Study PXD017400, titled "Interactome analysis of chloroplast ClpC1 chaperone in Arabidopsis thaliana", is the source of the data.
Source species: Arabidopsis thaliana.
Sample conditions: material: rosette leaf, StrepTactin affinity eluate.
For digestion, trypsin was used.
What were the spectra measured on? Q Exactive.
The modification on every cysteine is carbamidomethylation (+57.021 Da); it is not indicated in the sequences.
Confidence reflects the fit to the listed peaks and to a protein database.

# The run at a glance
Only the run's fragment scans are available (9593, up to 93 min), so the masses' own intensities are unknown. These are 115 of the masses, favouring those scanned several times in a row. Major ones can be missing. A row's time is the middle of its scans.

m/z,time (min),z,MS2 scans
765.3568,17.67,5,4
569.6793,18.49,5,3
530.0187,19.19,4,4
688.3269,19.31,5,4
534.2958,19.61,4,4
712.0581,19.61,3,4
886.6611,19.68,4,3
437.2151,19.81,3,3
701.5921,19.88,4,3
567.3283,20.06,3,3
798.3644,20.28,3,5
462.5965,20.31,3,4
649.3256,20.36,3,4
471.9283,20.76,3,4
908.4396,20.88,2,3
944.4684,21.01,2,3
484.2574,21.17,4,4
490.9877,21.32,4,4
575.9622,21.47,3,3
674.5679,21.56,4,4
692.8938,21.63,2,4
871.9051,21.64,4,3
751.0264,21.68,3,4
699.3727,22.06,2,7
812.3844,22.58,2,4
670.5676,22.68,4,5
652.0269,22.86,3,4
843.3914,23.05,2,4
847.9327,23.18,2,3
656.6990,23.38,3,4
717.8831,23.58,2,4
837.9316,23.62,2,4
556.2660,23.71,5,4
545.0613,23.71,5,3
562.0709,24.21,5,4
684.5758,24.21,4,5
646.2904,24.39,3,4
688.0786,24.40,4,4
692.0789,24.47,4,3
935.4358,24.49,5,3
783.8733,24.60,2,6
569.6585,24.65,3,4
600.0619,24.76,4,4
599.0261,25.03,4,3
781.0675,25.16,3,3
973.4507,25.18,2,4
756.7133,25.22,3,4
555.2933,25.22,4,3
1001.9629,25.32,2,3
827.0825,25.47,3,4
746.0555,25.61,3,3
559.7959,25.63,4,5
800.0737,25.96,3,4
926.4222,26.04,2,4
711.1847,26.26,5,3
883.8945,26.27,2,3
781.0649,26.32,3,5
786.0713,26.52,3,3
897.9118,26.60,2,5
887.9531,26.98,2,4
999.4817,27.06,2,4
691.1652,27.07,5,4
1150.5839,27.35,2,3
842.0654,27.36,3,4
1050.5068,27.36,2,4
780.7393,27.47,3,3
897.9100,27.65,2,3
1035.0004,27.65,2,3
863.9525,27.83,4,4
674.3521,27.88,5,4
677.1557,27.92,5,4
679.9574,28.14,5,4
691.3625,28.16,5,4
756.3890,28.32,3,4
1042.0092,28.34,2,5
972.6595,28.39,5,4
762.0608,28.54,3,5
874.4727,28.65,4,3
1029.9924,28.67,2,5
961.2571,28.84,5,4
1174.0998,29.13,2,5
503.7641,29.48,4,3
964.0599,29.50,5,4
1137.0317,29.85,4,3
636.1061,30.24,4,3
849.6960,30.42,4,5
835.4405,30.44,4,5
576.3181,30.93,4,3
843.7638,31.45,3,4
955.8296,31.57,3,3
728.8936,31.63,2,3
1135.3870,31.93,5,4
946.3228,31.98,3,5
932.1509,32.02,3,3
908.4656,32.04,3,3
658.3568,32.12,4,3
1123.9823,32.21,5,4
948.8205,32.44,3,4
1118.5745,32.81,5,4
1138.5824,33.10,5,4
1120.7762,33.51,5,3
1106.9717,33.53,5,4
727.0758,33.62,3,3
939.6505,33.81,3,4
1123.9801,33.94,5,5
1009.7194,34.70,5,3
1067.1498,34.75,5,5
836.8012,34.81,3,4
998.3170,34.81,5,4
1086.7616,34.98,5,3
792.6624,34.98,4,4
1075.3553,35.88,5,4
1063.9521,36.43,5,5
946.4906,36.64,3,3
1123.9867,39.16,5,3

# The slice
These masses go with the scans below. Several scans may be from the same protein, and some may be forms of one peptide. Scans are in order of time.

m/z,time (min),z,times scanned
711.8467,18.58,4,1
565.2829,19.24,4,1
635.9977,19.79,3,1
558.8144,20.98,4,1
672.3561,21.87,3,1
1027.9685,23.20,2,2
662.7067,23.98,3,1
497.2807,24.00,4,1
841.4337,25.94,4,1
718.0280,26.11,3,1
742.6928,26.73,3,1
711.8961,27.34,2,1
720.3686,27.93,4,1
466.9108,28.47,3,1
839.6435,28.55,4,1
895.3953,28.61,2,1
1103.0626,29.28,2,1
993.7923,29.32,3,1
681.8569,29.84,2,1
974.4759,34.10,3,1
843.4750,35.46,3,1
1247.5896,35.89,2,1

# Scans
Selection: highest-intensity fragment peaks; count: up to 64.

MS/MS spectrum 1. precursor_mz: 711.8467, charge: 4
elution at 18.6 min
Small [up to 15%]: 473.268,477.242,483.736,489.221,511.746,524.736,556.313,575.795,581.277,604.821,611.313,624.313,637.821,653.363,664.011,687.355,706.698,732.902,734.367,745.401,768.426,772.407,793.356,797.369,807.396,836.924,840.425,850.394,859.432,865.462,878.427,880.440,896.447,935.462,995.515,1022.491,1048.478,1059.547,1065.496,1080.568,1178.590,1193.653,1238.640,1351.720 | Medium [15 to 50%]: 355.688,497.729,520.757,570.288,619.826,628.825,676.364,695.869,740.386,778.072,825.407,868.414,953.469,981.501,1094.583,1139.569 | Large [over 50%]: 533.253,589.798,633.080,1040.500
Match: no confident match

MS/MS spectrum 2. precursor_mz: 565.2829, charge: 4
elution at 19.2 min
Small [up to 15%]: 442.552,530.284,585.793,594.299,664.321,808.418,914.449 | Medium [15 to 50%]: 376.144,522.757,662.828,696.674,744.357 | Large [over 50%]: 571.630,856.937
Match: AVPYDPKYHEEWIRNNAR - probable
Source protein: Multiple organellar RNA editing factor 8, chloroplastic/mitochondrial (MORF8, Q9LKA5)
Peak labels:
m/z 571.630: y13+++
m/z 856.937: y13++
m/z 744.357: y11++
m/z 522.757: y16++++
m/z 696.674: y16+++
m/z 662.828: y10++
m/z 664.321: y15+++
m/z 914.449: y14++
m/z 808.418: y12++
m/z 594.299: y9++
m/z 585.793: y9-NH3++

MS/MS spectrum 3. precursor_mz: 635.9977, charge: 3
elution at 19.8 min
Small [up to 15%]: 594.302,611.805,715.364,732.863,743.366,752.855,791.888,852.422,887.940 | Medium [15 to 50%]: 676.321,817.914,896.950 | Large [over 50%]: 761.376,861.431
Match: LASIGLENTEANRQAYR - probable
Source protein: Fructose-bisphosphate aldolase 1, chloroplastic (FBA1, Q9SJU4)
Peak labels:
m/z 761.376: y13++
m/z 861.431: y15++
m/z 896.950: y16++
m/z 817.914: y14++
m/z 676.321: y11++
m/z 732.863: y12++
m/z 611.805: y10++
m/z 852.422: y15-H2O++
m/z 752.855: y13-NH3++
m/z 887.940: y16-H2O++

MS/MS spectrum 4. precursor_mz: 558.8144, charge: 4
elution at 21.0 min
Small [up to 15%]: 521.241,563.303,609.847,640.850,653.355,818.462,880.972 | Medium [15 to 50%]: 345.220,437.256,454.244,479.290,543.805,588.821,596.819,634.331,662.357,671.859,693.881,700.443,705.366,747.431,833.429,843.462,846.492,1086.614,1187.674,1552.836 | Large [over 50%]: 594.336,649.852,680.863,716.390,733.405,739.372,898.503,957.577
Match: VISHPQALAQTEGSLNKLTPK - probable
Source protein: Arogenate dehydratase 5, chloroplastic (ADT5, Q9FNJ8)
Peak labels:
m/z 898.503: y17++
m/z 733.405: b7
m/z 957.577: y9
m/z 649.852: y12-NH3++
m/z 594.336: y11++
m/z 846.492: b8
m/z 543.805: y10++
m/z 1187.674: y11
m/z 662.357: b6
m/z 345.220: y3
m/z 1086.614: y10
m/z 479.290: y9++
m/z 693.881: y13++
m/z 700.443: y6
m/z 437.256: b4

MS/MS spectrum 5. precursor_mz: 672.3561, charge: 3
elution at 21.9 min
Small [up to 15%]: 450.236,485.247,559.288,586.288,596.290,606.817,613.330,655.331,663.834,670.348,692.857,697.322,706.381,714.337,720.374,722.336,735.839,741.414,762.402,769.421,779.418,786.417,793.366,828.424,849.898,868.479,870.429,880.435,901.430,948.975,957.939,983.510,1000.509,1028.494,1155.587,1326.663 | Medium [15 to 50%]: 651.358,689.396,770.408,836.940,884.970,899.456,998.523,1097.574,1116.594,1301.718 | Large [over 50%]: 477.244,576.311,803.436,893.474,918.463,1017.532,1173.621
Match: TQLDQQKGVVDNLVSNTR - confident
Source protein: Membrane-associated protein VIPP1, chloroplastic (VIPP1, O80796)
Peak labels:
m/z 1173.621: y11
m/z 576.311: y5
m/z 893.474: y16++
m/z 918.463: y8
m/z 1017.532: y9
m/z 477.244: y4
m/z 803.436: y7
m/z 836.940: y15++
m/z 1301.718: y12
m/z 998.523: b9
m/z 770.408: y14-H2O++
m/z 689.396: y6
m/z 884.970: y16-NH3++
m/z 1116.594: y10
m/z 1097.574: b10
m/z 899.456: b8
m/z 651.358: y12++
m/z 706.381: y13-H2O++
m/z 1326.663: b12
m/z 948.975: y17-NH3++
m/z 828.424: y15-NH3++
m/z 720.374: b13++
m/z 714.337: b6
m/z 779.418: y14++
m/z 1000.509: y9-NH3
m/z 450.236: b8++
m/z 901.430: y8-NH3
m/z 586.288: b5
m/z 655.331: b12-NH3++
m/z 663.834: b12++
m/z 559.288: y5-NH3
m/z 697.322: b6-NH3
m/z 606.817: b11++
m/z 786.417: y7-NH3

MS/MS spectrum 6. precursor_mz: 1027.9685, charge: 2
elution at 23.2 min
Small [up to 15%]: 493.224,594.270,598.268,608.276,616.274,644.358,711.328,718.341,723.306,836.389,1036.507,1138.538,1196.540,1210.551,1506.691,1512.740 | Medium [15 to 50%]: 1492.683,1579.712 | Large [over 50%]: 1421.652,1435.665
Match: unidentified

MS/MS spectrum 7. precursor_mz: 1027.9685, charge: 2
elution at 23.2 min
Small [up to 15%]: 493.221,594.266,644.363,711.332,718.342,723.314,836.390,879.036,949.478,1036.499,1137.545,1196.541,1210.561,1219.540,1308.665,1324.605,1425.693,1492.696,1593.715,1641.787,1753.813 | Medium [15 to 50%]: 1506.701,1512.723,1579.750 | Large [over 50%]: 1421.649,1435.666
Match: no peptide assigned

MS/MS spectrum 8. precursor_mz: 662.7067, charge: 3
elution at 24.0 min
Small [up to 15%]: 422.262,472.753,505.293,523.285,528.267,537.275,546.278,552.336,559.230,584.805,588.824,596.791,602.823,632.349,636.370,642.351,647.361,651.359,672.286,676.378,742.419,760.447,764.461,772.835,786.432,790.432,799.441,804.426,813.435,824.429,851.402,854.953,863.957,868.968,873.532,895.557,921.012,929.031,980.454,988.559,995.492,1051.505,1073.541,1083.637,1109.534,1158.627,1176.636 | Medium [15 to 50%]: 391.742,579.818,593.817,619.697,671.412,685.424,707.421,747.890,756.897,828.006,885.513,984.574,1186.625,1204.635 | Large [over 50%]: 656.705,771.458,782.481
Match: ESDIKNRFTLPPNLTLK - confident
Source protein: Glycolate oxidase 1 (GLO1, Q9LRR9) (or a close relative)
Peak labels:
m/z 782.481: y7
m/z 656.705: parent-H2O+++
m/z 771.458: y13++
m/z 1204.635: b10
m/z 391.742: y7++
m/z 885.513: y15++
m/z 1186.625: b10-H2O
m/z 756.897: b13++
m/z 685.424: y6
m/z 828.006: y14++
m/z 707.421: y12++
m/z 747.890: b13-H2O++
m/z 593.817: b10-H2O++
m/z 854.953: b15-H2O++
m/z 1176.636: a10
m/z 523.285: internal PPNLT
m/z 929.031: y16++
m/z 863.957: b15++
m/z 602.823: b10++
m/z 1073.541: b9-H2O
m/z 804.426: b14-H2O++
m/z 651.359: b11++
m/z 642.351: b11-H2O++
m/z 552.336: y14+++
m/z 895.557: y8
m/z 764.461: y7-H2O
m/z 537.275: b9-H2O++
m/z 813.435: b14++
m/z 546.278: b9++
m/z 636.370: internal PPNLTL

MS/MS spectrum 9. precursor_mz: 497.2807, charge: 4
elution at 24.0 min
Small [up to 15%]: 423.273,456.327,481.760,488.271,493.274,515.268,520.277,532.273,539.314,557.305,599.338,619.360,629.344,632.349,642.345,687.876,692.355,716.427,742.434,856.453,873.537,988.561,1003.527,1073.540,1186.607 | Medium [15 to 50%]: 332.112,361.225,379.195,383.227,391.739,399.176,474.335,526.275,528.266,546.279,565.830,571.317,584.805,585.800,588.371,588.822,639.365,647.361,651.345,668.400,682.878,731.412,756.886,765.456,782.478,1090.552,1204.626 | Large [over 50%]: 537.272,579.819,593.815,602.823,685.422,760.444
The same neutral mass as scan 8, at another charge and at about the same time. The peaks in common include that scan's b9++, b10, b10++, b11++, b13++, y6, y7 and y7++.
Match: ESDIKNRFTLPPNLTLK - probable
Source protein: Glycolate oxidase 1 (GLO1, Q9LRR9) (or a close relative)
Peak labels:
m/z 685.422: y6
m/z 602.823: b10++
m/z 593.815: b10-H2O++
m/z 537.272: b9-H2O++
m/z 588.371: y5
m/z 668.400: y6-NH3
m/z 546.279: b9++
m/z 474.335: y4
m/z 391.739: y7++
m/z 782.478: y7
m/z 332.112: b3
m/z 756.886: b13++
m/z 1204.626: b10
m/z 383.227: y7-NH3++
m/z 765.456: y7-NH3
m/z 651.345: b11++
m/z 1073.540: b9-H2O
m/z 1186.607: b10-H2O
m/z 642.345: b11-H2O++

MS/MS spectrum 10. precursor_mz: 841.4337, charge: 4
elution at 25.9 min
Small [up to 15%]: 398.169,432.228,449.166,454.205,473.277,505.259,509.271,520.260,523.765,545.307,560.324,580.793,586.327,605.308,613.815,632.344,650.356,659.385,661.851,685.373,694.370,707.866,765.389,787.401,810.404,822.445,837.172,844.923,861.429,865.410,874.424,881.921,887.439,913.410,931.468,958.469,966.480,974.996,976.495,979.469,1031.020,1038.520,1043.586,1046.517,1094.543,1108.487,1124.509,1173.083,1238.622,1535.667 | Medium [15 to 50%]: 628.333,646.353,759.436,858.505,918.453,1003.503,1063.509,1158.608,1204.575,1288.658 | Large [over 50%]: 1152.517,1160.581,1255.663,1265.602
Match: QASHLLKYDSTLGIFDADVKPSGETAISVDGK - probable
Source protein: Glyceraldehyde-3-phosphate dehydrogenase GAPA1, chloroplastic (GAPA1, P25856)
Peak labels:
m/z 1160.581: y12
m/z 1003.503: y20++
m/z 918.453: y18++
m/z 1288.658: y13
m/z 1063.509: y11
m/z 844.923: y17++
m/z 505.259: y5
m/z 580.793: y12++
m/z 979.469: b18-H2O++
m/z 707.866: b13++
m/z 966.480: y19-NH3++
m/z 1046.517: y11-NH3
m/z 632.344: b6-H2O
m/z 685.373: y14-H2O++
m/z 449.166: internal FDAD
m/z 976.495: y10
m/z 1038.520: b9-H2O
m/z 520.260: b5-NH3
m/z 837.172: parent-NH3++++
m/z 958.469: y10-H2O
m/z 694.370: y14++
m/z 974.996: y19++
m/z 650.356: b6
m/z 613.815: b11-H2O++
m/z 787.401: y16++

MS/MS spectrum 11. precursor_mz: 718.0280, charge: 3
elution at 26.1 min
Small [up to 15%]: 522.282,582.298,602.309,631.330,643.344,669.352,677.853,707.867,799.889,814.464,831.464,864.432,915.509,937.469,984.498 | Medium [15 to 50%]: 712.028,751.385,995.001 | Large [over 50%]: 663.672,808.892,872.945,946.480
Match: YPFKDSEIENELNELRR - confident
Source protein: Membrane-associated protein VIPP1, chloroplastic (VIPP1, O80796)
Peak labels:
m/z 946.480: y15++
m/z 872.945: y14++
m/z 808.892: y13++
m/z 663.672: y16+++
m/z 751.385: y12++
m/z 995.001: y16++
m/z 712.028: parent-H2O+++
m/z 643.344: y10++
m/z 582.298: y14+++
m/z 937.469: y15-H2O++
m/z 864.432: y14-NH3++
m/z 799.889: y13-H2O++
m/z 707.867: y11++
m/z 522.282: y8++

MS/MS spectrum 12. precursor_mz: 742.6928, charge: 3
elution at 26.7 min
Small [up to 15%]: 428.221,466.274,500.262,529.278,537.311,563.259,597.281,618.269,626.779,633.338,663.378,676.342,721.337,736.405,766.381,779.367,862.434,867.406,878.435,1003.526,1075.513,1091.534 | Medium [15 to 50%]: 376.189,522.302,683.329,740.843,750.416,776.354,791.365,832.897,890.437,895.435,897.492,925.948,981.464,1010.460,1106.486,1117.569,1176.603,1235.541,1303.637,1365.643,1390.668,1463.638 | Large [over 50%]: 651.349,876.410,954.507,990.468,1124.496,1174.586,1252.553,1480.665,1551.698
Match: VFEVSLADLQNDEDNAYRK - confident
Source protein: Small ribosomal subunit protein eS1y (RPS3AB, Q42262)
Peak labels:
m/z 1124.496: y9
m/z 876.410: y15++
m/z 1551.698: y13
m/z 651.349: y5
m/z 1480.665: y12
m/z 990.468: y17++
m/z 1252.553: y10
m/z 925.948: y16++
m/z 1365.643: y11
m/z 776.354: y13++
m/z 1235.541: y10-NH3
m/z 376.189: b3
m/z 832.897: y14++
m/z 1106.486: y9-H2O
m/z 1010.460: y8
m/z 895.435: y7
m/z 981.464: y17-H2O++
m/z 683.329: y11++
m/z 1463.638: y12-NH3
m/z 740.843: y12++
m/z 766.381: y6
m/z 867.406: y15-H2O++
m/z 626.779: y10++
m/z 618.269: y10-NH3++
m/z 466.274: y3
m/z 537.311: y4

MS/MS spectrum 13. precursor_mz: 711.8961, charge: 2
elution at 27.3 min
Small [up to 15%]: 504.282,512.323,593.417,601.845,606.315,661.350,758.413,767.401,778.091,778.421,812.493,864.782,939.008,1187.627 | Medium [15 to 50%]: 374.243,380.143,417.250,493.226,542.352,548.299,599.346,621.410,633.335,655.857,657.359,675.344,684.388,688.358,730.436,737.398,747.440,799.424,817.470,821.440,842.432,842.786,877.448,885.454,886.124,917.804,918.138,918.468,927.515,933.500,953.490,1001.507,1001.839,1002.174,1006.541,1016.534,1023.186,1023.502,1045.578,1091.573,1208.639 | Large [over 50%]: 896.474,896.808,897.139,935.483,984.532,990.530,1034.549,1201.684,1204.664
Match: ITYDLSKNVIGLS - confident
Source protein: Protein ASPARTIC PROTEASE IN GUARD CELL 1 (ASPG1, Q9LS40)
Peak labels:
m/z 1034.549: b9
m/z 1204.664: b11
m/z 935.483: b8
m/z 821.440: b7
m/z 918.468: b8-NH3
m/z 493.226: b4
m/z 1045.578: y10
m/z 380.143: internal TYD
m/z 817.470: y8
m/z 1016.534: b9-H2O
m/z 1208.639: y11
m/z 730.436: y7
m/z 675.344: b6-H2O
m/z 1187.627: b11-NH3
m/z 606.315: b5

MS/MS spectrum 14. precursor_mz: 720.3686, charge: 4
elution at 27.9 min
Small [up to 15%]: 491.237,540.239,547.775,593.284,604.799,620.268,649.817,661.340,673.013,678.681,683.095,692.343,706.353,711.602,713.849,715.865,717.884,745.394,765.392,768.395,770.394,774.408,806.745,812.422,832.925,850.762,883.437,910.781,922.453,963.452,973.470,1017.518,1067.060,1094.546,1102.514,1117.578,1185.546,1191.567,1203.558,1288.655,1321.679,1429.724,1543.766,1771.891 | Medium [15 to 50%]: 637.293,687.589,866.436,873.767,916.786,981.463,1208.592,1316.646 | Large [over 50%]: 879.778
Match: LQSDNSTVNRVETLLNLDTKPYSDR - confident
Source protein: Glutamine synthetase, chloroplastic/mitochondrial (GLN2, Q43127)
Peak labels:
m/z 879.778: y23+++
m/z 637.293: y5
m/z 981.463: y8
m/z 1208.592: y10
m/z 866.436: y7
m/z 812.422: y21+++
m/z 1094.546: y9
m/z 850.762: y22+++
m/z 774.408: y20+++
m/z 922.453: y24+++
m/z 1321.679: y11
m/z 745.394: y19+++
m/z 765.392: y6
m/z 604.799: y10++
m/z 661.340: y11++
m/z 715.865: parent-H2O++++
m/z 1191.567: y10-NH3
m/z 1117.578: y19++
m/z 768.395: y13++
m/z 547.775: y9++
m/z 713.849: b13-H2O++
m/z 1067.060: y18++
m/z 491.237: y8++
m/z 678.681: y17+++
m/z 717.884: y12++
m/z 832.925: y14++
m/z 963.452: y8-H2O
m/z 620.268: y5-NH3
m/z 770.394: b14-H2O++
m/z 540.239: y4
m/z 1017.518: y17++

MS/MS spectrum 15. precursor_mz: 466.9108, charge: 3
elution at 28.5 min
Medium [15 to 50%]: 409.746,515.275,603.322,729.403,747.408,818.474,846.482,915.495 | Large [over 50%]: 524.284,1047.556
Match: KLRDFSVSNWF - probable
Source protein: PLASTID TRANSCRIPTIONALLY ACTIVE protein 6, chloroplastic (PTAC6, Q9XI19)
Peak labels:
m/z 1047.556: b9
m/z 524.284: b9++
m/z 515.275: b9-H2O++
m/z 846.482: b7
m/z 915.495: b8-H2O
m/z 729.403: b6-H2O
m/z 747.408: b6

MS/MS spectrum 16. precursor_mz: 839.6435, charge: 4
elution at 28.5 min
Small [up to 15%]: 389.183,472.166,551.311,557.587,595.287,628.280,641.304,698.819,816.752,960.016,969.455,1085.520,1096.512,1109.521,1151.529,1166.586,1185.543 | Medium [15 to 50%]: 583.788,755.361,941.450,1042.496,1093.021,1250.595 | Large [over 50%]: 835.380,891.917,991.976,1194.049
Match: GGNPDSNTLISDTTTVICLDDYHSLDRYGR - probable
Source protein: Phosphoribulokinase, chloroplastic (At1g32060, P25697)
Peak labels:
m/z 891.917: y14++
m/z 1194.049: y20++
m/z 835.380: y13++
m/z 991.976: y16++
m/z 1042.496: y17++
m/z 941.450: y15++
m/z 1250.595: y21++
m/z 755.361: y12++
m/z 583.788: y9++
m/z 1093.021: y18++
m/z 641.304: y10++
m/z 1185.543: y20-NH3++
m/z 969.455: b10
m/z 698.819: y11++
m/z 1166.586: y9
m/z 551.311: y4

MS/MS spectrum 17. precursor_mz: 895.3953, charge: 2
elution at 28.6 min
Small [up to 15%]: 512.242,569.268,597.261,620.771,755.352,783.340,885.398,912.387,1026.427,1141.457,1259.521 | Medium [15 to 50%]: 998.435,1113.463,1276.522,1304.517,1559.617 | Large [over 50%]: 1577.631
Match: LVSWYDNEWGYSN(+0.98)R - probable
Source protein: Glyceraldehyde-3-phosphate dehydrogenase GAPCP1, chloroplastic (GAPCP1, Q9SAJ6) (or a close relative)
Peak labels:
m/z 1577.631: y12
m/z 1304.517: y10
m/z 1559.617: y12-H2O
m/z 1141.457: y9
m/z 1026.427: y8
m/z 597.261: y5
m/z 783.340: y6
m/z 912.387: y7

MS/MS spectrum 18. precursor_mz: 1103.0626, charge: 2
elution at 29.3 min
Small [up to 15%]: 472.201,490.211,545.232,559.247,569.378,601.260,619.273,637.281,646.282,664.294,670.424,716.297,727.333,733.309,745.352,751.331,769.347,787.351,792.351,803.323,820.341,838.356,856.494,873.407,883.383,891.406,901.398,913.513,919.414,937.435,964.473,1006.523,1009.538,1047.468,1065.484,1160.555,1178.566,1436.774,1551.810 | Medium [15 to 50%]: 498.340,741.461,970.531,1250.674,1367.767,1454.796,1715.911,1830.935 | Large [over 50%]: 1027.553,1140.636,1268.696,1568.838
Match: SSSLDFNSVQLGGGDATAPLLR - confident
Source protein: Protein ASPARTIC PROTEASE IN GUARD CELL 1 (ASPG1, Q9LS40)
Peak labels:
m/z 1027.553: y11
m/z 1268.696: y13
m/z 1140.636: y12
m/z 1568.838: y16
m/z 1454.796: y15
m/z 1367.767: y14
m/z 1250.674: y13-H2O
m/z 1830.935: y18
m/z 1715.911: y17
m/z 741.461: y7
m/z 498.340: y4
m/z 970.531: y10
m/z 569.378: y5
m/z 913.513: y9
m/z 1551.810: y16-NH3
m/z 1436.774: y15-H2O
m/z 490.211: b5
m/z 919.414: b9-H2O
m/z 670.424: y6
m/z 820.341: b8-H2O
m/z 856.494: y8
m/z 838.356: b8
m/z 1178.566: b11
m/z 619.273: b6-H2O
m/z 1065.484: b10
m/z 1160.555: b11-H2O
m/z 751.331: b7
m/z 472.201: b5-H2O
m/z 1047.468: b10-H2O
m/z 733.309: b7-H2O
m/z 937.435: b9
m/z 637.281: b6
m/z 1009.538: y11-H2O

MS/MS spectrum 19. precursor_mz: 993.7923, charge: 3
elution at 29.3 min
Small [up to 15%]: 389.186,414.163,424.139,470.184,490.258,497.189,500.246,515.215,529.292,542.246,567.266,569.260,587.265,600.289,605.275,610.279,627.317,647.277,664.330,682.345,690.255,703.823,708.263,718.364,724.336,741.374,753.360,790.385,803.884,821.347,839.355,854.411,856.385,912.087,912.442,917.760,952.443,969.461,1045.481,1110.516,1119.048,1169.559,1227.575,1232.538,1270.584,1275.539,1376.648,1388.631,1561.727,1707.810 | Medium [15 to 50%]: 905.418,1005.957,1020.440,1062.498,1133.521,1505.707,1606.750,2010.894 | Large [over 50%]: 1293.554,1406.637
Against scan 16, this peptide measures about 376.19 Da lighter. Recurring here: scan 16's b10. Shifted by that mass, divided by the ion's charge: scan 16's y9 to 790.385 (y6 here), y12++ to 567.266 (y9++ here), y13++ to 647.277 (y10++ here), y14++ to 703.823 (y11++ here), y15++ to 753.360 (y12++ here).
Match: GGNPDSNTLISDTTTVICLDDYHSLDR - confident
Source protein: Phosphoribulokinase, chloroplastic (At1g32060, P25697)
Peak labels:
m/z 1293.554: y10
m/z 1406.637: y11
m/z 2010.894: y17
m/z 1606.750: y13
m/z 1133.521: y9
m/z 1505.707: y12
m/z 1005.957: y17++
m/z 1020.440: y8
m/z 1062.498: y18++
m/z 905.418: y7
m/z 790.385: y6
m/z 1707.810: y14
m/z 1119.048: y19++
m/z 1275.539: y10-H2O
m/z 1169.559: y20++
m/z 917.760: y24+++
m/z 627.317: y5
m/z 647.277: y10++
m/z 1388.631: y11-H2O
m/z 490.258: y4
m/z 703.823: y11++
m/z 839.355: b9-NH3
m/z 753.360: y12++
m/z 803.884: y13++
m/z 414.163: internal NPDS
m/z 1110.516: y19-NH3++
m/z 424.139: b5-NH3
m/z 856.385: b9
m/z 567.266: y9++
m/z 969.461: b10
m/z 854.411: y14++
m/z 952.443: b10-NH3

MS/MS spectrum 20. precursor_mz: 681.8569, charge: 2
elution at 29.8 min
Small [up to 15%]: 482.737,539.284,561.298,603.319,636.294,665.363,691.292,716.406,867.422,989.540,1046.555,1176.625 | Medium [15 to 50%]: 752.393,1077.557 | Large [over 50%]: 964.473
Match: WVLPDSYLDVR - confident
Source protein: Multiple organellar RNA editing factor 8, chloroplastic/mitochondrial (MORF8, Q9LKA5)
Peak labels:
m/z 964.473: y8
m/z 1077.557: y9
m/z 752.393: y6
m/z 482.737: y8++
m/z 867.422: y7
m/z 1176.625: y10
m/z 539.284: y9++
m/z 691.292: internal PDSYLD
m/z 665.363: y5

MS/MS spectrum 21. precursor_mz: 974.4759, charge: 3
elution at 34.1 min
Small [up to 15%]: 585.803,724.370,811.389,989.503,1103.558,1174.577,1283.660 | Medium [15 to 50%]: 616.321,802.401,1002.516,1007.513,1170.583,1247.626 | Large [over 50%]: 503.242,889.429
Match: EGVKYFSPVYLFDEGSTISWIPCGR(+14.02) - probable
Source protein: Phosphoribulokinase, chloroplastic (At1g32060, P25697)
Peak labels:
m/z 503.242: y4
m/z 889.429: y7
m/z 1007.513: b9
m/z 1247.626: y11
m/z 616.321: y5
m/z 802.401: y6
m/z 1002.516: y8
m/z 1170.583: b10
m/z 1283.660: b11
m/z 1103.558: y9
m/z 811.389: b7
m/z 989.503: b9-H2O
m/z 724.370: b6
m/z 585.803: b10++

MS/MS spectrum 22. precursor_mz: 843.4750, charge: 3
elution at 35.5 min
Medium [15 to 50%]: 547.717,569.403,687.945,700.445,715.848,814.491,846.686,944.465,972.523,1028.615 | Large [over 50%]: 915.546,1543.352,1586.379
Match: TLSWKDIQWLQTITNMPILVK - probable
Source protein: a variant or close relative of Glycolate oxidase 1 (GLO1, Q9LRR9)
Peak labels:
m/z 915.546: y8
m/z 569.403: y5
m/z 1028.615: y9
m/z 972.523: b8
m/z 700.445: y6
m/z 814.491: y7

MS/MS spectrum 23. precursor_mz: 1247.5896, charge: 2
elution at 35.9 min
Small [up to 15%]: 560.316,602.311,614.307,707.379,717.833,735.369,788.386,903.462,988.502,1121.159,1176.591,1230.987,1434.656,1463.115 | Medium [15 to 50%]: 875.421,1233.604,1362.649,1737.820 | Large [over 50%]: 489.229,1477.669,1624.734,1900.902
Match: YFSPVYLFDEGSTISWIPCGR - confident
Source protein: Phosphoribulokinase, chloroplastic (At1g32060, P25697)
Peak labels:
m/z 1624.734: y14
m/z 1477.669: y13
m/z 1900.902: y16
m/z 489.229: y4
m/z 1737.820: y15
m/z 1362.649: y12
m/z 875.421: y7
m/z 1233.604: y11
m/z 602.311: y5
m/z 1176.591: y10
m/z 988.502: y8
m/z 788.386: y6
m/z 735.369: internal PVYLFD

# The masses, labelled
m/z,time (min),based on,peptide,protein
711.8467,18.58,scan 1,not assigned,-
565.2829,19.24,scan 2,AVPYDPKYHEEWIRNNAR,MORF8
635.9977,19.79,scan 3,LASIGLENTEANRQAYR,FBA1
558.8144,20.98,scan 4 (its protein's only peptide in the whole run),VISHPQALAQTEGSLNKLTPK,ADT5 (rests on one peptide)
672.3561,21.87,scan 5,TQLDQQKGVVDNLVSNTR,VIPP1
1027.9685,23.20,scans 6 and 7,not assigned,-
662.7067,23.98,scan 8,ESDIKNRFTLPPNLTLK,GLO1 (or a close relative)
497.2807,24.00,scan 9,ESDIKNRFTLPPNLTLK,GLO1 (or a close relative)
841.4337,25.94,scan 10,QASHLLKYDSTLGIFDADVKPSGETAISVDGK,GAPA1
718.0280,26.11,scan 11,YPFKDSEIENELNELRR,VIPP1
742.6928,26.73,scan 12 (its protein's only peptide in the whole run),VFEVSLADLQNDEDNAYRK,RPS3AB (rests on one peptide)
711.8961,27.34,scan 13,ITYDLSKNVIGLS,ASPG1
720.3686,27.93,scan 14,LQSDNSTVNRVETLLNLDTKPYSDR,GLN2
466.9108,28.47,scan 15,KLRDFSVSNWF,PTAC6
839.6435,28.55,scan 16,GGNPDSNTLISDTTTVICLDDYHSLDRYGR,At1g32060
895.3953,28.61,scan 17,LVSWYDNEWGYSN(+0.98)R,GAPCP1 (or a close relative)
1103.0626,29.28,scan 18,SSSLDFNSVQLGGGDATAPLLR,ASPG1
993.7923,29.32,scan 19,GGNPDSNTLISDTTTVICLDDYHSLDR,At1g32060
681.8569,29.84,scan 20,WVLPDSYLDVR,MORF8
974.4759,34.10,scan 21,EGVKYFSPVYLFDEGSTISWIPCGR(+14.02),At1g32060
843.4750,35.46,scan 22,TLSWKDIQWLQTITNMPILVK,a variant or close relative of GLO1
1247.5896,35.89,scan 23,YFSPVYLFDEGSTISWIPCGR,At1g32060

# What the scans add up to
- Scans 2 and 20: 2 peptides of Multiple organellar RNA editing factor 8, chloroplastic/mitochondrial (MORF8, Q9LKA5). These scans cover residues 169-179 and 193-210 of its 395 residues.
- Scans 5 and 11: 2 peptides of Membrane-associated protein VIPP1, chloroplastic (VIPP1, O80796). These scans cover residues 177-194 and 309-325 of its 330 residues.
- Scans 8, 9 and 22: 2 peptides of Glycolate oxidase 1 (GLO1, Q9LRR9) or of its close relatives.
- Scans 13 and 18: 2 peptides of Protein ASPARTIC PROTEASE IN GUARD CELL 1 (ASPG1, Q9LS40). These scans cover residues 316-337 and 484-496 of its 500 residues.
- Scans 16, 19, 21 and 23: 4 peptides of Phosphoribulokinase, chloroplastic (At1g32060, P25697). These scans cover residues 83-112 and 267-291 of its 395 residues.